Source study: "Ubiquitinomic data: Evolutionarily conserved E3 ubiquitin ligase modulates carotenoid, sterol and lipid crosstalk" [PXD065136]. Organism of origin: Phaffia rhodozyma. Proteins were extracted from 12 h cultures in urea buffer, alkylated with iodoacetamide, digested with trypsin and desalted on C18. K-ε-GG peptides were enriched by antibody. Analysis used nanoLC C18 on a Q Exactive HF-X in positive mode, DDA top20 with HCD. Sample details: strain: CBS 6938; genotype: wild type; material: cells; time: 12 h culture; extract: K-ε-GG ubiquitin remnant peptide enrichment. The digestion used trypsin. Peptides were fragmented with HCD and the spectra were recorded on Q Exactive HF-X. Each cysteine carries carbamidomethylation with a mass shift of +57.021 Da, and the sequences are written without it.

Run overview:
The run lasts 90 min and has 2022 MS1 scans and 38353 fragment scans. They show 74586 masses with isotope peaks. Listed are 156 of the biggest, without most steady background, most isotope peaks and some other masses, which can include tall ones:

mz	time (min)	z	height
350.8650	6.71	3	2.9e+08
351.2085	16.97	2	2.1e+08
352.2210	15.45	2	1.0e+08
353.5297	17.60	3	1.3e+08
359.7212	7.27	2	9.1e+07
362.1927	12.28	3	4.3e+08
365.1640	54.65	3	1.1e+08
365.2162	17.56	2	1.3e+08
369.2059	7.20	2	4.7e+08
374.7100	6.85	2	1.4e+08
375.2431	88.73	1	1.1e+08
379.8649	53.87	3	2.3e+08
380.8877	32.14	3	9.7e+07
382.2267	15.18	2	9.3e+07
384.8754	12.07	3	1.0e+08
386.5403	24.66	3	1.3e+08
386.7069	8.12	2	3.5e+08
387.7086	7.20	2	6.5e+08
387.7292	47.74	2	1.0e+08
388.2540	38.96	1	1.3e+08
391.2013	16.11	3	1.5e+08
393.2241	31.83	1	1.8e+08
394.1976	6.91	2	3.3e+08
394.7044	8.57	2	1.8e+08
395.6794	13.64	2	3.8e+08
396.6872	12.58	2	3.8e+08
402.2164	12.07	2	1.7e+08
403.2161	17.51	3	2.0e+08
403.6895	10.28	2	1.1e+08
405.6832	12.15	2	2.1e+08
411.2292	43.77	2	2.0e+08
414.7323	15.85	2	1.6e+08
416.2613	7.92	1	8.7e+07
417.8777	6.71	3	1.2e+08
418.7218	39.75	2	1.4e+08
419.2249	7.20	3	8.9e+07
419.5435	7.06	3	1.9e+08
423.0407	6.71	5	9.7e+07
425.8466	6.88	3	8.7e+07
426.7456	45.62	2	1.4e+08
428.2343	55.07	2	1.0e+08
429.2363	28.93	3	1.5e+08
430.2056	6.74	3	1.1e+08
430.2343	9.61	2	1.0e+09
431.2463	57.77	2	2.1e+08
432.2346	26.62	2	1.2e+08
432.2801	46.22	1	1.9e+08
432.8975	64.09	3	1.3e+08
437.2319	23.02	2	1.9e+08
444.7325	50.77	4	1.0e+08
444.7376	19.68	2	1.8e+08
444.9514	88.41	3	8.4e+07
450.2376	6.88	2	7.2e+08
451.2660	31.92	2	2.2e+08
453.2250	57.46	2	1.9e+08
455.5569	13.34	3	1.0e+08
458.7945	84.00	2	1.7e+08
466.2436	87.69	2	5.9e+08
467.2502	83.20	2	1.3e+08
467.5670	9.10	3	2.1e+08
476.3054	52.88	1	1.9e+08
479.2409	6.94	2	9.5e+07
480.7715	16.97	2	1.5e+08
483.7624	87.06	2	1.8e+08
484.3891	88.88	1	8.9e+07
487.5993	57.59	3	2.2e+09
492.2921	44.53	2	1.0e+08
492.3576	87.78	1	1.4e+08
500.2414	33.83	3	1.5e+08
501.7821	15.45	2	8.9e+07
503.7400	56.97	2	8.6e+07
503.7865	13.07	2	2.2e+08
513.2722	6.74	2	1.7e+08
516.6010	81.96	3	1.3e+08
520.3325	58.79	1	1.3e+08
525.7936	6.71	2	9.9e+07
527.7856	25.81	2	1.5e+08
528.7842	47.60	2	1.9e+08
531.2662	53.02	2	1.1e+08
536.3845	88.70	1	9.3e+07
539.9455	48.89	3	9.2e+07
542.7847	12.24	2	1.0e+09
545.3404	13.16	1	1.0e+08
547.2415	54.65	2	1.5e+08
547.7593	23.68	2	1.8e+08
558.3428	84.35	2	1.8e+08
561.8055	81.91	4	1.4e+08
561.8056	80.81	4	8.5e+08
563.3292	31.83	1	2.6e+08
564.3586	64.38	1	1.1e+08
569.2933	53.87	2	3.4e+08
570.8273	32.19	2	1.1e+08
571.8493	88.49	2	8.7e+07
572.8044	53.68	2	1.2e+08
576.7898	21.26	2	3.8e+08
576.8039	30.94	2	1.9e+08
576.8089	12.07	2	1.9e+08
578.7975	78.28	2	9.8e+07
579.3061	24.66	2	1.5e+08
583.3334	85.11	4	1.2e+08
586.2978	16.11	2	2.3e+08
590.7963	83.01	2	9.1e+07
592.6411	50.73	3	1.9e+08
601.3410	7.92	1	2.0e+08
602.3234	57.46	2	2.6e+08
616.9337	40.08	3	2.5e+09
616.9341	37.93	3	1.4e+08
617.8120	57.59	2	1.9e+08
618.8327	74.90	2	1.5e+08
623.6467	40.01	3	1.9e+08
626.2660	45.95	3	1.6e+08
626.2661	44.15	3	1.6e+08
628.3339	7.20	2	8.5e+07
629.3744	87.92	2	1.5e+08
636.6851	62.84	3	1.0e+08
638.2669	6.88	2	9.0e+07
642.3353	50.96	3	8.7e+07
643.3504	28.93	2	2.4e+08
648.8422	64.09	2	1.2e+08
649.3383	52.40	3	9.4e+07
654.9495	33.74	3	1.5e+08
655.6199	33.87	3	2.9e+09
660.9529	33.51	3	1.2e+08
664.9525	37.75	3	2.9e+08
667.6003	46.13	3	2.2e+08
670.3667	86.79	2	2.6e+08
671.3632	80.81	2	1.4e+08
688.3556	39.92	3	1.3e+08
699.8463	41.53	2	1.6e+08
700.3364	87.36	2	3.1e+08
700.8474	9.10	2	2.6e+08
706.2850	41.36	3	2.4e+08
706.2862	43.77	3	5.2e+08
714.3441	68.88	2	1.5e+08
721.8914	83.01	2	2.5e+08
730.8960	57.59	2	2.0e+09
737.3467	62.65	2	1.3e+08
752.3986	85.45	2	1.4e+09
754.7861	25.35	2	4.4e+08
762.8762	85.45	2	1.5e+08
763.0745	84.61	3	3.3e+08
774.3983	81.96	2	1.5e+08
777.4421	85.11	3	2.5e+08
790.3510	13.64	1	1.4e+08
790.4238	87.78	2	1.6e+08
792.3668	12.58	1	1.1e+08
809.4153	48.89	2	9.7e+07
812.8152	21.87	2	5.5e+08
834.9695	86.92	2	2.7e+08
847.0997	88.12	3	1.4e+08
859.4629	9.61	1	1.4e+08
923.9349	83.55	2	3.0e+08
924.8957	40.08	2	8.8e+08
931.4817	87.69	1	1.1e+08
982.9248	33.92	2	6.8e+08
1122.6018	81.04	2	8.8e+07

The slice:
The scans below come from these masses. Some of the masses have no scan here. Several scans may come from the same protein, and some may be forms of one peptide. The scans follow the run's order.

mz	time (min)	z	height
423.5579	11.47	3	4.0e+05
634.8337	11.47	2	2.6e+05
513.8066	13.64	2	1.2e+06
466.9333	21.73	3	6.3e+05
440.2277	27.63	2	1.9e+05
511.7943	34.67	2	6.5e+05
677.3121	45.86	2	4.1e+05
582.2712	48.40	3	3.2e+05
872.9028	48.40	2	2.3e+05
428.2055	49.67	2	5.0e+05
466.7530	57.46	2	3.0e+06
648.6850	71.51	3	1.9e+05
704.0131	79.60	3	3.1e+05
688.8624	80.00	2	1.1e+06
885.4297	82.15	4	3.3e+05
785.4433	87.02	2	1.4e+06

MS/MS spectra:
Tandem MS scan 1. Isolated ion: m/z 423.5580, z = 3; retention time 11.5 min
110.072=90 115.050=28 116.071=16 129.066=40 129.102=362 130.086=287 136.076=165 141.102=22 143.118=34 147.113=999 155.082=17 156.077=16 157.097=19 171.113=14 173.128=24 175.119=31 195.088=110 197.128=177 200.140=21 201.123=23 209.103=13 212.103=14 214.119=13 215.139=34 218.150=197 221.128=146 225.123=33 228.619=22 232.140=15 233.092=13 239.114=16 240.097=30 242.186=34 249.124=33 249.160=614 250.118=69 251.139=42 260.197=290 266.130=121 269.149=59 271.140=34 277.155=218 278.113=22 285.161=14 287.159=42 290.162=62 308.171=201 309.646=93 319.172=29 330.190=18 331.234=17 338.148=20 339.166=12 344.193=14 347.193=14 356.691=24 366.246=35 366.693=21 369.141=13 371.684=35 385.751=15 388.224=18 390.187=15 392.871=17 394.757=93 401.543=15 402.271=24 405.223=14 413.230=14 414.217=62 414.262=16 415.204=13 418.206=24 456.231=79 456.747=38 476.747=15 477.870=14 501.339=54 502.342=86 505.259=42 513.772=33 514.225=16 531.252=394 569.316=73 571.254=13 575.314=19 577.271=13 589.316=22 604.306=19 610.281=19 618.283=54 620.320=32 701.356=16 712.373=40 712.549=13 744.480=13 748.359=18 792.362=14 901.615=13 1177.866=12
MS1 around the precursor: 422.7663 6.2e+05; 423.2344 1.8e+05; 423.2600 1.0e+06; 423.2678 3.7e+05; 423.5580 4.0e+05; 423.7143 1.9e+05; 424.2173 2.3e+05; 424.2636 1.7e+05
First choice: ELNSLHK[+114.0429]DAK
Assignment confidence: secure
Interpreted peaks: 110.072 = H immonium, 129.102 = y1-H2O, 130.086 = y1-NH3, 147.113 = y1, 200.140 = y2-H2O, 201.123 = y2-NH3, 215.139 = a2, 218.150 = y2, 225.123 = b2-H2O, 339.166 = b3-H2O, 356.691 = y5^2, 413.230 = y6^2, 456.747 = y7^2, 505.259 = y8-NH3^2, 513.772 = y8^2, 575.314 = y4, 712.373 = y5

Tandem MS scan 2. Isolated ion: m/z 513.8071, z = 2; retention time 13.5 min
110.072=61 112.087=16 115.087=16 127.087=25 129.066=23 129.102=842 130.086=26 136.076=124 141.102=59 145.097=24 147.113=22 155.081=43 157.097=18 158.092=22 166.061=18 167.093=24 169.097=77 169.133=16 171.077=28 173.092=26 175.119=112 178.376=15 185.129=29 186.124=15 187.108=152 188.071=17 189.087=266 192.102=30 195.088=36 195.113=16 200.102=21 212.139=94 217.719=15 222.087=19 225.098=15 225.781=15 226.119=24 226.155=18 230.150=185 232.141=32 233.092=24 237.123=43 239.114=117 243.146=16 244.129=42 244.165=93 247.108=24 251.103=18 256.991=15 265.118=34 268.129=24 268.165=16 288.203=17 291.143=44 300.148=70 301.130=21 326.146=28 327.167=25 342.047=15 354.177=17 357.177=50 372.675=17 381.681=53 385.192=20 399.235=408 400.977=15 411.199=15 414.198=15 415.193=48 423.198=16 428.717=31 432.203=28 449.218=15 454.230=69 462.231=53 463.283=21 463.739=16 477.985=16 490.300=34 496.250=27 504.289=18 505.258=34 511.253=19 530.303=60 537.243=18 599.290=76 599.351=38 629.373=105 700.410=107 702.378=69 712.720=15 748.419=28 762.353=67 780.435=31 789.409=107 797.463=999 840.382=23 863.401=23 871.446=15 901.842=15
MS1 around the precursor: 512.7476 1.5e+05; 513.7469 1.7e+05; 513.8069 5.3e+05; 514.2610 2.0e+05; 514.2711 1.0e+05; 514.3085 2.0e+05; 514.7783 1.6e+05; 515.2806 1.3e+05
First choice: TKPAVNQIR
Assignment confidence: secure
Interpreted peaks: 112.087 = R-NH3 immonium, 158.092 = y1-NH3, 175.119 = y1, 212.139 = b2-H2O, 230.150 = b2, 268.165 = PAV internal, 288.203 = y2, 399.235 = y7^2, 463.283 = y8^2, 530.303 = y4, 629.373 = y5, 700.410 = y6, 780.435 = y7-NH3, 797.463 = y7
Another precursor seems to contribute: THSPDITTR (2+), giving 239.114 = b2, 326.146 = b3, 423.198 = b4, 490.300 = y4, 702.378 = y6, 789.409 = y7

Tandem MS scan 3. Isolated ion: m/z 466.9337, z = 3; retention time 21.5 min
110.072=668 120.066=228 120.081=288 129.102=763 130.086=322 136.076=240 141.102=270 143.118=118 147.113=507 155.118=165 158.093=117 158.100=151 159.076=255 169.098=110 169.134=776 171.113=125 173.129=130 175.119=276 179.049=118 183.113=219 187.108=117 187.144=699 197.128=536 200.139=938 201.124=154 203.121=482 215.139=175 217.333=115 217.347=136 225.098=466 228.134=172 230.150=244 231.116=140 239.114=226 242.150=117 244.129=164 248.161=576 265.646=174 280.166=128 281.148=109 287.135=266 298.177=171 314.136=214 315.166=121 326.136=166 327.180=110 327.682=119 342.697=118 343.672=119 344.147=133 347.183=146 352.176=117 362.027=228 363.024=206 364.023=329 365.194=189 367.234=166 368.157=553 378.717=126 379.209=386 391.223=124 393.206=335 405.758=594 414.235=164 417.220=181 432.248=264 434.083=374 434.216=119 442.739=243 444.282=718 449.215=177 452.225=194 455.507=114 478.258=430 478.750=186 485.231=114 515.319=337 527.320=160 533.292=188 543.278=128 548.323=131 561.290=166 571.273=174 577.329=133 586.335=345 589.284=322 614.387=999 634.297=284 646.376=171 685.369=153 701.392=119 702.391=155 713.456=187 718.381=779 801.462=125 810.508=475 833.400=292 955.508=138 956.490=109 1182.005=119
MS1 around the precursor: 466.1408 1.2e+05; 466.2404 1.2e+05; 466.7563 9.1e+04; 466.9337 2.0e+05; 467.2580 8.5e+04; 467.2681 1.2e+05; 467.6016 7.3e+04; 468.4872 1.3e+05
First choice: NLHSHPVVAPVTK
Assignment confidence: secure
Interpreted peaks: 110.072 = H immonium, 129.102 = y1-H2O, 130.086 = y1-NH3, 147.113 = y1, 200.139 = a2, 228.134 = b2, 230.150 = y2-H2O, 248.161 = y2, 280.166 = PVT-H2O internal, 298.177 = PVT internal, 343.672 = b6^2, 347.183 = b3-H2O, 365.194 = b3, 367.234 = PVVA internal, 391.223 = y11^3, 393.206 = b7^2, 405.758 = y8^2, 434.216 = b4-H2O, 442.739 = b8^2, 444.282 = y4, 452.225 = b4, 478.258 = b9^2, 515.319 = y5, 561.290 = a5, 571.273 = b5-H2O, 577.329 = y11-H2O^2, 586.335 = y11^2, 589.284 = b5, 614.387 = y6, 713.456 = y7, 810.508 = y8, 955.508 = b9

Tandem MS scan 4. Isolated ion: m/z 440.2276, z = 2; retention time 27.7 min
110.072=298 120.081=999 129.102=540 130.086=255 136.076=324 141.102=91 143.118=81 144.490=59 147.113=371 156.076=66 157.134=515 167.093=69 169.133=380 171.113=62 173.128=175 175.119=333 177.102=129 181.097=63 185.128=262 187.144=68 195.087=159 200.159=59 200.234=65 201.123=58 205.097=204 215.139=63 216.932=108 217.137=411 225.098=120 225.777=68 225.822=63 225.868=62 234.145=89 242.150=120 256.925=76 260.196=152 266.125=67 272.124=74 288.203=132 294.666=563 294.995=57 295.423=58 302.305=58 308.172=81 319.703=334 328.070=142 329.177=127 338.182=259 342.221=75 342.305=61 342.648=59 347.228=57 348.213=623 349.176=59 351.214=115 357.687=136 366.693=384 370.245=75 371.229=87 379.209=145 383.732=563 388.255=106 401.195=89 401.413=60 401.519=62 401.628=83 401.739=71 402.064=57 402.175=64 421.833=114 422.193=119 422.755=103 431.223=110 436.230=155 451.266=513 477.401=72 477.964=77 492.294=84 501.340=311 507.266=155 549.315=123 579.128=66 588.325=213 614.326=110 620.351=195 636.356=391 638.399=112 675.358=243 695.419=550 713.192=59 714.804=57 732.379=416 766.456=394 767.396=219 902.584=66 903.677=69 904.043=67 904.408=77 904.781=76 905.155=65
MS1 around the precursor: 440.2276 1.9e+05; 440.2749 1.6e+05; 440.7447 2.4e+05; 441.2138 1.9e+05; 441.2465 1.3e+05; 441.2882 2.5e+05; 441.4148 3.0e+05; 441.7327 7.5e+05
First choice: FGSHYLR
Assignment confidence: secure
Interpreted peaks: 110.072 = H immonium, 120.081 = F immonium, 136.076 = Y immonium, 175.119 = y1, 177.102 = a2, 205.097 = b2, 288.203 = y2, 294.666 = y4^2, 329.177 = y5-H2O^2, 338.182 = y5^2, 357.687 = y6-H2O^2, 366.693 = y6^2, 431.223 = precursor-H2O^2, 451.266 = y3, 588.325 = y4, 675.358 = y5, 732.379 = y6

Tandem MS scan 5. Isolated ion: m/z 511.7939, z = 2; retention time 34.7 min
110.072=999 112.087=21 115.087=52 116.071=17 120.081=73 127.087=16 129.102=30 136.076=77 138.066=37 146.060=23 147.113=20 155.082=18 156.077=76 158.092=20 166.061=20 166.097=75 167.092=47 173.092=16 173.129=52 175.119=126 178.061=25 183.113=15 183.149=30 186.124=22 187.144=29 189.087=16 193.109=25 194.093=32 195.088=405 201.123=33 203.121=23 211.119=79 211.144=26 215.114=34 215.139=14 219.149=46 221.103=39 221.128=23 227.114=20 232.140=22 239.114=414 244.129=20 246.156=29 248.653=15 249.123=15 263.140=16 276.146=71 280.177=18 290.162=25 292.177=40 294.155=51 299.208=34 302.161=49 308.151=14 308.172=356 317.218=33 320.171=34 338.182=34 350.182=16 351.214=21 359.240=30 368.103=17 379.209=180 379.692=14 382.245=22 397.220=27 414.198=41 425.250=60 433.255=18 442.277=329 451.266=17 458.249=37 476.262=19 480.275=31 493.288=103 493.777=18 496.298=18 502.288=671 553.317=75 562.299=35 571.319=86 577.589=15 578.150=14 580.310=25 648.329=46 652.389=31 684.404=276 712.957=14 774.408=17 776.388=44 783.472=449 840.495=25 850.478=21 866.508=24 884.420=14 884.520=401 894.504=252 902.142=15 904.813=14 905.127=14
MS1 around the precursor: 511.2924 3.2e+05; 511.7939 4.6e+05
First choice: HTVLEPIGR as its M+1 isotope
Assignment confidence: secure
Interpreted peaks: 110.072 = H immonium, 112.087 = R-NH3 immonium, 158.092 = y1-NH3, 173.129 = TV-CO internal, 175.119 = y1, 183.113 = TV-H2O internal, 183.149 = PI-CO internal, 201.123 = TV internal, 211.119 = a2, 211.144 = PI internal, 215.114 = y2-NH3, 221.103 = b2-H2O, 232.140 = y2, 239.114 = b2, 320.171 = b3-H2O, 338.182 = b3, 425.250 = y4-NH3, 433.255 = b4-H2O, 442.277 = y4, 451.266 = b4, 502.288 = precursor-H2O^2, 562.299 = b5-H2O, 571.319 = y5, 580.310 = b5, 684.404 = y6, 783.472 = y7, 866.508 = y8-H2O, 884.520 = y8

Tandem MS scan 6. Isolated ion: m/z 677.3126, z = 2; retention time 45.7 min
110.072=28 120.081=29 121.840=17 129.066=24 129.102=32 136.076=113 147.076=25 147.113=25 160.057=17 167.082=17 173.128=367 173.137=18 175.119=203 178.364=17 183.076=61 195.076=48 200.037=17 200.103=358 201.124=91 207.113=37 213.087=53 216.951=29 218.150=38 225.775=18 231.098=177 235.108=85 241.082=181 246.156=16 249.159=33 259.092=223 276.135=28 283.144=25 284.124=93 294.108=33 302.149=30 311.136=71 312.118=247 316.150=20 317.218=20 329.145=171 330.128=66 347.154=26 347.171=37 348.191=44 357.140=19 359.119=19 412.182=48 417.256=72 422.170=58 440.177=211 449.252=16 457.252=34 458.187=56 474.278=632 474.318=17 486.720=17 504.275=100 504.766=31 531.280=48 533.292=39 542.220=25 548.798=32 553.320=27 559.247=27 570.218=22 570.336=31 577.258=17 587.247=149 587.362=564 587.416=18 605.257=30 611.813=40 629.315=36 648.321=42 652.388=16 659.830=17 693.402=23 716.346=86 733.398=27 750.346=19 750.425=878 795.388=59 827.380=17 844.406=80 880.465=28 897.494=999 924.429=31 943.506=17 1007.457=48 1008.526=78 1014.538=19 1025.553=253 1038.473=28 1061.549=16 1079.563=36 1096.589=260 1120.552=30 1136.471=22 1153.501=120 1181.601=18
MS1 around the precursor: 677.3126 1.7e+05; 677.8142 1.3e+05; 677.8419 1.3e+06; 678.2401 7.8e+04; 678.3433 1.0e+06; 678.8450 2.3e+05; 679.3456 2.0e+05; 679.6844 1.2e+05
First choice: TVDNEFDSEVAK
Assignment confidence: probable
Interpreted peaks: 120.081 = F immonium, 129.102 = y1-H2O, 147.113 = y1, 173.128 = a2, 201.124 = b2, 218.150 = y2, 316.150 = b3, 317.218 = y3, 412.182 = b4-H2O, 533.292 = y5, 577.258 = y10^2, 648.321 = y6, 795.388 = y7, 924.429 = y8, 1038.473 = y9, 1136.471 = b10, 1153.501 = y10

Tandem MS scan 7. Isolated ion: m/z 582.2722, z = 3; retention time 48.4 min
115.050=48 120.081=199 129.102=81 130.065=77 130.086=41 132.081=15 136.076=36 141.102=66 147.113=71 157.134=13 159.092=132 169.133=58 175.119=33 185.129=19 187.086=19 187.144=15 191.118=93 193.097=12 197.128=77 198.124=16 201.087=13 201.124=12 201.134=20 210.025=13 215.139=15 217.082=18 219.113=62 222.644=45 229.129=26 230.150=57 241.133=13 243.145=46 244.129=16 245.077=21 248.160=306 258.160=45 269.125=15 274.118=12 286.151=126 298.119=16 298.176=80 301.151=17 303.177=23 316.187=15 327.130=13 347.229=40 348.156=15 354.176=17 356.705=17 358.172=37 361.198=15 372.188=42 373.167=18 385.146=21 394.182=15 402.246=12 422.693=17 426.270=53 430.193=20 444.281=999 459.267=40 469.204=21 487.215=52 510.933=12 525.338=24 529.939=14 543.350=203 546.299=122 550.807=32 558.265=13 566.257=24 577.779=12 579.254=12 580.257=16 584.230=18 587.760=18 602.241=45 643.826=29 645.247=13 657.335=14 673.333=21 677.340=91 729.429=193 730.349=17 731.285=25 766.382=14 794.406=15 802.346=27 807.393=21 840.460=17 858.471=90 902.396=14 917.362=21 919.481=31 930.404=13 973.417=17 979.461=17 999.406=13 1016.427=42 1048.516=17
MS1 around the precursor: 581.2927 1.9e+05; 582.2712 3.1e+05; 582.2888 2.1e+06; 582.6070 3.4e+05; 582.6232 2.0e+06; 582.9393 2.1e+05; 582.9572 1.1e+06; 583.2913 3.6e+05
First choice: FAEEGYEK[+114.0429]MSGVQR
Assignment confidence: secure
Interpreted peaks: 120.081 = F immonium, 136.076 = Y immonium, 175.119 = y1, 191.118 = a2, 219.113 = b2, 286.151 = y2-NH3, 303.177 = y2, 348.156 = b3, 402.246 = y3, 459.267 = y4, 546.299 = y5, 677.340 = y6, 919.481 = y7, 1048.516 = y8

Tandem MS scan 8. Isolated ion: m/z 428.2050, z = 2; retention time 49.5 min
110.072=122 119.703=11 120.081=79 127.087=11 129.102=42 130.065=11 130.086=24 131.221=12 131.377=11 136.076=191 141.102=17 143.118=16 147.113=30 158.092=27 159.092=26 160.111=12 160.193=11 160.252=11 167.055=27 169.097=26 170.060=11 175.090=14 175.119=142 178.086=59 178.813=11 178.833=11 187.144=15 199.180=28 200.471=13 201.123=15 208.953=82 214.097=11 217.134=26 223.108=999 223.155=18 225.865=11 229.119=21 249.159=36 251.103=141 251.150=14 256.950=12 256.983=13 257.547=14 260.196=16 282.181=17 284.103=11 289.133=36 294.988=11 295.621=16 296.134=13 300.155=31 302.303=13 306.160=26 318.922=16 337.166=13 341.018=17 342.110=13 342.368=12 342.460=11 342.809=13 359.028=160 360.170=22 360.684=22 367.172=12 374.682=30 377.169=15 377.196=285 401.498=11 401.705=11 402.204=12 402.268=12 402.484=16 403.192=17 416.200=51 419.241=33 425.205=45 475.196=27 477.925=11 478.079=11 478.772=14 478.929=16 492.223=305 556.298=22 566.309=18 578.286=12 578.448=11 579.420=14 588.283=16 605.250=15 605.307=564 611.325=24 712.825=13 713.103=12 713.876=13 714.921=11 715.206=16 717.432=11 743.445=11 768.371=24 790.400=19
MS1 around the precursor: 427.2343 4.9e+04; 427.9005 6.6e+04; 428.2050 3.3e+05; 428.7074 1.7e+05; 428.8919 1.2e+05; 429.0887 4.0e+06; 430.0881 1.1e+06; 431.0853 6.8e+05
First choice: SYLDAMR
Assignment confidence: secure
Interpreted peaks: 136.076 = Y immonium, 158.092 = y1-NH3, 175.119 = y1, 201.123 = LD-CO internal, 223.108 = a2, 229.119 = LD internal, 251.103 = b2, 289.133 = y2-NH3, 300.155 = LDA internal, 306.160 = y2, 360.170 = y3-NH3, 377.196 = y3, 475.196 = y4-NH3, 492.223 = y4, 588.283 = y5-NH3, 605.307 = y5, 768.371 = y6

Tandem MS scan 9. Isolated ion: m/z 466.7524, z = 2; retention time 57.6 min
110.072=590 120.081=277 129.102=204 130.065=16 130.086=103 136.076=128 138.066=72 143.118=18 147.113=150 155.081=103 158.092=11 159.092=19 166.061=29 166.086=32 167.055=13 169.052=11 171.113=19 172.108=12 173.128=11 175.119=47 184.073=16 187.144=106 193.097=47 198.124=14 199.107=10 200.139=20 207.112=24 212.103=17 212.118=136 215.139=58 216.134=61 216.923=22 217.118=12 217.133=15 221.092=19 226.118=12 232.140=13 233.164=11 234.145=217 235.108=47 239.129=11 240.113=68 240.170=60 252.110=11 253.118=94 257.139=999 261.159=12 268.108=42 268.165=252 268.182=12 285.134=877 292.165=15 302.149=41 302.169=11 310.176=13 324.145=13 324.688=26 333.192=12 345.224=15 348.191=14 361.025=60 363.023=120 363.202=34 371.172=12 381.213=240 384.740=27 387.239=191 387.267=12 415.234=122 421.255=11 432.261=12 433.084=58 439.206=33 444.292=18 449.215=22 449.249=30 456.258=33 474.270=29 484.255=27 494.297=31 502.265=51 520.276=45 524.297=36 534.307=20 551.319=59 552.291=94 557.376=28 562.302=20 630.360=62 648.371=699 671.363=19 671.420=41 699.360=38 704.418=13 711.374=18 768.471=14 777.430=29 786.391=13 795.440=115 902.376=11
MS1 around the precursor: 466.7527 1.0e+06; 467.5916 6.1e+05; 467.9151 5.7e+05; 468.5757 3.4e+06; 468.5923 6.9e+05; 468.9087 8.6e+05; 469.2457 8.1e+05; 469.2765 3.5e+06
First choice: HFPGIFSK
Assignment confidence: secure
Interpreted peaks: 110.072 = H immonium, 120.081 = F immonium, 129.102 = y1-H2O, 130.086 = y1-NH3, 143.118 = GI-CO internal, 147.113 = y1, 155.081 = PG internal, 171.113 = GI internal, 207.112 = FS-CO internal, 216.134 = y2-H2O, 217.118 = y2-NH3, 233.164 = IF-CO internal, 234.145 = y2, 235.108 = FS internal, 257.139 = a2, 261.159 = IF internal, 268.165 = PGI internal, 285.134 = b2, 302.149 = FPG internal, 324.688 = y6^2, 348.191 = IFS internal, 363.202 = y3-H2O, 381.213 = y3, 415.234 = FPGI internal, 439.206 = b4, 494.297 = y4, 502.265 = PGIFS internal, 524.297 = a5, 551.319 = y5, 552.291 = b5, 630.360 = y6-H2O, 648.371 = y6, 671.363 = a6, 699.360 = b6, 777.430 = y7-H2O, 786.391 = b7, 795.440 = y7

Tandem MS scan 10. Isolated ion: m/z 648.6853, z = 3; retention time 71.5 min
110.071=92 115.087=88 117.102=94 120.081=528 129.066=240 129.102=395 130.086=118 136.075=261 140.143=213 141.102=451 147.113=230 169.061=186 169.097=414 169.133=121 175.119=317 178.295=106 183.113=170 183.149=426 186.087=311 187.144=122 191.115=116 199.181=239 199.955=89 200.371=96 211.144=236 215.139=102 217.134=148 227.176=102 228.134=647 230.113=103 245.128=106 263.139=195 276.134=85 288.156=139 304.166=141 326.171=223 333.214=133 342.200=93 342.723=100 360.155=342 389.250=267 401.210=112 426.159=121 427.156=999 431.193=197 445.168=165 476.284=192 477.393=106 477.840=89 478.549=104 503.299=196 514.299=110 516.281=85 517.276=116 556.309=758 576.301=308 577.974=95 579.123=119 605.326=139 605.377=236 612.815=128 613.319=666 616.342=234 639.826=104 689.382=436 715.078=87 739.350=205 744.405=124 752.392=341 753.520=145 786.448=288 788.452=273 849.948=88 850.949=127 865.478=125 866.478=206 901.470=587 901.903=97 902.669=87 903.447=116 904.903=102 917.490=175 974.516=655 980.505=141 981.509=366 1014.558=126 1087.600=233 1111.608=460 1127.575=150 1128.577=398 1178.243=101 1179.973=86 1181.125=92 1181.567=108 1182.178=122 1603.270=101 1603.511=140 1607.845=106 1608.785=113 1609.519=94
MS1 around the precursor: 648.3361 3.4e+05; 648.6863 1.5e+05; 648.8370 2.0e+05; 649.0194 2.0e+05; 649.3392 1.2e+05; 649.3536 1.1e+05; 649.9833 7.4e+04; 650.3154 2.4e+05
First choice: GAVQTTGK[+114.0429]LGEVINESVK
Assignment confidence: secure
Interpreted peaks: 129.066 = b2, 129.102 = y1-H2O, 130.086 = y1-NH3, 147.113 = y1, 228.134 = b3, 333.214 = y3, 576.301 = y5, 689.382 = y6, 744.405 = y13^2, 788.452 = y7, 917.490 = y8, 974.516 = y9, 1087.600 = y10

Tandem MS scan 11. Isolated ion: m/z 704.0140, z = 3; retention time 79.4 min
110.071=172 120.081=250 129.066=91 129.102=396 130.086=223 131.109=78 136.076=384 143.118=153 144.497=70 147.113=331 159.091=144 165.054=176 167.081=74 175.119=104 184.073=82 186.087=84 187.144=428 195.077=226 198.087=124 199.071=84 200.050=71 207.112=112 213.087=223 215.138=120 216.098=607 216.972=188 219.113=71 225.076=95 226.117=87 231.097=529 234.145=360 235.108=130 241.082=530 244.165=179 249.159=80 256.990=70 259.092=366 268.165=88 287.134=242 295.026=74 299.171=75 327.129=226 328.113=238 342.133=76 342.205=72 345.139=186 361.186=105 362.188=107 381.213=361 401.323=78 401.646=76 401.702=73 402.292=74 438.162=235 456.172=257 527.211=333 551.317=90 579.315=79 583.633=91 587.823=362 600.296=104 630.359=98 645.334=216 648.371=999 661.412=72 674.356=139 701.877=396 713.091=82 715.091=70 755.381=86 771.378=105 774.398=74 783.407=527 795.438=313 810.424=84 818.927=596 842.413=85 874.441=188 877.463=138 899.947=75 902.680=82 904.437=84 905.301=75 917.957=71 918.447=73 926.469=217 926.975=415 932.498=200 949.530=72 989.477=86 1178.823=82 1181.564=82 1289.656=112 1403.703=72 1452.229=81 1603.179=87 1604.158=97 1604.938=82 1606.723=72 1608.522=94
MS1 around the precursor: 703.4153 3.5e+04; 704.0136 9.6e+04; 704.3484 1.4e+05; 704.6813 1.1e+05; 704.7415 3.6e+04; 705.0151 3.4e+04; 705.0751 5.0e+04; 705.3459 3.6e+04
Against scan 9, the neutral mass is about 1177.53 Da heavier. Shared peaks include that scan's y1, y2, y3, y5, y6 and y7.
First choice: EESQAYLDK[+114.0429]HFPGIFSK
Assignment confidence: secure
Interpreted peaks: 110.071 = H immonium, 120.081 = F immonium, 129.102 = y1-H2O, 130.086 = y1-NH3, 136.076 = Y immonium, 147.113 = y1, 198.087 = SQ-H2O internal, 207.112 = AY-CO internal, 216.098 = SQ internal, 231.097 = a2, 234.145 = y2, 235.108 = AY internal, 241.082 = b2-H2O, 259.092 = b2, 268.165 = PGI internal, 287.134 = SQA internal, 327.129 = ESQ-H2O internal, 328.113 = b3-H2O, 345.139 = ESQ internal, 381.213 = y3, 456.172 = b4-H2O, 527.211 = b5-H2O, 551.317 = y5, 587.823 = y9^2, 630.359 = y6-H2O, 645.334 = y10^2, 648.371 = y6, 701.877 = y11^2, 774.398 = y12-H2O^2, 783.407 = y12^2, 795.438 = y7, 818.927 = y13^2, 874.441 = y14-NH3^2, 917.957 = y15-NH3^2, 926.469 = y15^2, 926.975 = y15^2 isotope, 932.498 = y8, 1289.656 = y10

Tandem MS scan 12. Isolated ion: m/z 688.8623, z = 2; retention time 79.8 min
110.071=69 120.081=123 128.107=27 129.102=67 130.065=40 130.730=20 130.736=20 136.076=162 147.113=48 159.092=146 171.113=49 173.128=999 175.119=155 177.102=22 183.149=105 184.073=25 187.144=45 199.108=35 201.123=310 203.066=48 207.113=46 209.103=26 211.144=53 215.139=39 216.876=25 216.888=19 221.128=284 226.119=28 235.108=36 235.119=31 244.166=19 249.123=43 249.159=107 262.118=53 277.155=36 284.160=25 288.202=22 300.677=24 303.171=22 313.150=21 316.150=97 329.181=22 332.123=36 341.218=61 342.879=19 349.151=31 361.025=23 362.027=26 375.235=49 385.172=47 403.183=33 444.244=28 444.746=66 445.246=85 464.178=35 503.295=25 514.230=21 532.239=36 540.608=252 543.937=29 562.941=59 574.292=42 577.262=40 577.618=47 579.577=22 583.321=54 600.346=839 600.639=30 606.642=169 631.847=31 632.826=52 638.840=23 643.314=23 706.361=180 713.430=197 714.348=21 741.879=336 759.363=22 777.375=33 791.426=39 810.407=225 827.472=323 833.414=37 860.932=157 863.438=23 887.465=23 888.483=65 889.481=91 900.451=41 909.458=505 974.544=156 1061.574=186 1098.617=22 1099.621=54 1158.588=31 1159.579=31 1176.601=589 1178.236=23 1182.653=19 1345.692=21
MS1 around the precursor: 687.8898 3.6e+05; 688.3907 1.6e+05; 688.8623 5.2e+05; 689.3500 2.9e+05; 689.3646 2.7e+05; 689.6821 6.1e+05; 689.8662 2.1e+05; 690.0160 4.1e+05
First choice: TVDSFNLPQSLR
Assignment confidence: secure
Interpreted peaks: 120.081 = F immonium, 173.128 = a2, 175.119 = y1, 183.149 = LP-CO internal, 201.123 = b2, 203.066 = DS internal, 207.113 = SF-CO internal, 211.144 = LP internal, 226.119 = PQ internal, 235.108 = SF internal, 262.118 = FN internal, 288.202 = y2, 313.150 = PQS internal, 316.150 = b3, 329.181 = QSL internal, 349.151 = SFN internal, 375.235 = y3, 385.172 = b4-H2O, 403.183 = b4, 464.178 = DSFN internal, 503.295 = y4, 532.239 = b5-H2O, 583.321 = y5-NH3, 600.346 = y5, 713.430 = y6, 759.363 = b7-H2O, 777.375 = b7, 827.472 = y7, 974.544 = y8, 1061.574 = y9, 1158.588 = y10-H2O, 1159.579 = y10-NH3, 1176.601 = y10

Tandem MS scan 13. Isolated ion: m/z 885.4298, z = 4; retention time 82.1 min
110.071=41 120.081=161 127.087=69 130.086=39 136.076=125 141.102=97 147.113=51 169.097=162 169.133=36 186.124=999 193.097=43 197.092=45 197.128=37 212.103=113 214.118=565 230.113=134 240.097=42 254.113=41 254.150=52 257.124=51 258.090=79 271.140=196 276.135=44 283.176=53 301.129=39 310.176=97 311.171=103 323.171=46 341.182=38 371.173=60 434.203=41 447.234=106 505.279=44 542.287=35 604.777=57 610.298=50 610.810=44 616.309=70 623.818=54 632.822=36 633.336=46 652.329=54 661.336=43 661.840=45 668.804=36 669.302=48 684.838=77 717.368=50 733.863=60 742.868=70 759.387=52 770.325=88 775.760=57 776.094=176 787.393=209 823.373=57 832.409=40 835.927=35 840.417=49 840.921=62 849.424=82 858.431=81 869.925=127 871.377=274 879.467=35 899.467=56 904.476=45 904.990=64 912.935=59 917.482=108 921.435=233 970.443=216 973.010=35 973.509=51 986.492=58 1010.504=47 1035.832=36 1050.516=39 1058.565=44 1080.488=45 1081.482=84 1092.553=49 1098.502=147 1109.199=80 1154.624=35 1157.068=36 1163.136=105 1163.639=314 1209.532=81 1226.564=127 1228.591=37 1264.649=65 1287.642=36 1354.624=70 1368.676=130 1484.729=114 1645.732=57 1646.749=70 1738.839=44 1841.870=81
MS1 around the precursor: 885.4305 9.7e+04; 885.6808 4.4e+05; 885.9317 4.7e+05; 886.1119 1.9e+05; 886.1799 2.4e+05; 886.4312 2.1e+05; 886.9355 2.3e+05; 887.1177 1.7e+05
First choice: NVGYGGGLLHSHIQTYPVGSFQQQVTCYHYK
Assignment confidence: secure
Interpreted peaks: 110.071 = H immonium, 120.081 = F immonium, 130.086 = y1-NH3, 136.076 = Y immonium, 147.113 = y1, 169.133 = PV-CO internal, 186.124 = a2, 197.092 = b2-NH3, 197.128 = PV internal, 212.103 = QT-H2O internal, 214.118 = b2, 230.113 = QT internal, 254.113 = b3-NH3, 254.150 = PVG internal, 257.124 = QQ internal, 271.140 = b3, 276.135 = FQ internal, 301.129 = YH internal, 310.176 = y2, 341.182 = PVGS internal, 434.203 = b4, 447.234 = y3, 604.777 = y9-H2O^2, 610.298 = y4, 616.309 = PVGSFQ internal, 668.804 = y10-H2O^2, 669.302 = y10-NH3^2, 717.368 = b14^2, 770.325 = y5, 823.373 = y13^2, 840.417 = b16-H2O^2, 840.921 = b16-H2O^2 isotope, 849.424 = b16^2, 871.377 = y6, 921.435 = y15^2, 970.443 = y7, 1010.504 = b20-H2O^2, 1035.832 = y27^3, 1080.488 = y8-H2O, 1081.482 = y8-NH3, 1098.502 = y8, 1109.199 = y29^3, 1157.068 = b22^2, 1209.532 = y9-NH3, 1226.564 = y9, 1354.624 = y10, 1645.732 = y13, 1646.749 = y13 isotope, 1841.870 = y15

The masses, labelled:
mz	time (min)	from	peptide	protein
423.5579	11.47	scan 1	ELNSLHK[+114.0429]DAK	Bar-domain-containing protein (A0A0F7SM95)
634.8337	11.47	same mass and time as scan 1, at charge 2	ELNSLHK[+114.0429]DAK	Bar-domain-containing protein (A0A0F7SM95)
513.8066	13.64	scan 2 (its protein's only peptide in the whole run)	TKPAVNQIR	Aldo/keto reductase family proteins (A0A0F7SIN2) (rests on one peptide)
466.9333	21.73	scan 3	NLHSHPVVAPVTK	Dolichyl-phosphate-mannose--protein mannosyltransferase (A0A0F7SNL3)
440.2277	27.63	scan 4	FGSHYLR	Dolichyl-phosphate-mannose--protein mannosyltransferase (A0A0F7SNL3)
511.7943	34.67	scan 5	HTVLEPIGR as its M+1 isotope	Bar-domain-containing protein (A0A0F7SM95)
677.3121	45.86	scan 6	TVDNEFDSEVAK	Bar-domain-containing protein (A0A0F7SM95)
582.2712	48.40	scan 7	FAEEGYEK[+114.0429]MSGVQR	Bar-domain-containing protein (A0A0F7SM95)
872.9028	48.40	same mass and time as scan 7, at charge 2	FAEEGYEK[+114.0429]MSGVQR	Bar-domain-containing protein (A0A0F7SM95)
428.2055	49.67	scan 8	SYLDAMR	Bar-domain-containing protein (A0A0F7SM95)
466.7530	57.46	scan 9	HFPGIFSK	HAD-like domain (A0A0F7SWF8)
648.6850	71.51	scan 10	GAVQTTGK[+114.0429]LGEVINESVK	endopeptidase La (A0A0F7SNY9)
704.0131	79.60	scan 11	EESQAYLDK[+114.0429]HFPGIFSK	HAD-like domain (A0A0F7SWF8)
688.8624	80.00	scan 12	TVDSFNLPQSLR	endopeptidase La (A0A0F7SNY9)
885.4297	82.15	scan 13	NVGYGGGLLHSHIQTYPVGSFQQQVTCYHYK	Dolichyl-phosphate-mannose--protein mannosyltransferase (A0A0F7SNL3)
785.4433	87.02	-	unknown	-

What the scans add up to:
- Scans 1, 5, 6, 7 and 8: 5 peptides of Bar-domain-containing protein (A0A0F7SM95, Phaffia rhodozyma). These scans cover residues 27-38, 45-61, 115-123 and 216-229 of its 264 residues.
- Scans 3, 4 and 13: 3 peptides of Dolichyl-phosphate-mannose--protein mannosyltransferase (A0A0F7SNL3, Phaffia rhodozyma). These scans cover residues 182-188, 435-465 and 507-519 of its 835 residues.
- Scans 9 and 11: 2 peptides of HAD-like domain (A0A0F7SWF8, Phaffia rhodozyma). These scans cover residues 103-119 of its 237 residues.
- Scans 10 and 12: 2 peptides of endopeptidase La (A0A0F7SNY9, Phaffia rhodozyma). These scans cover residues 630-641 and 1028-1045 of its 1214 residues.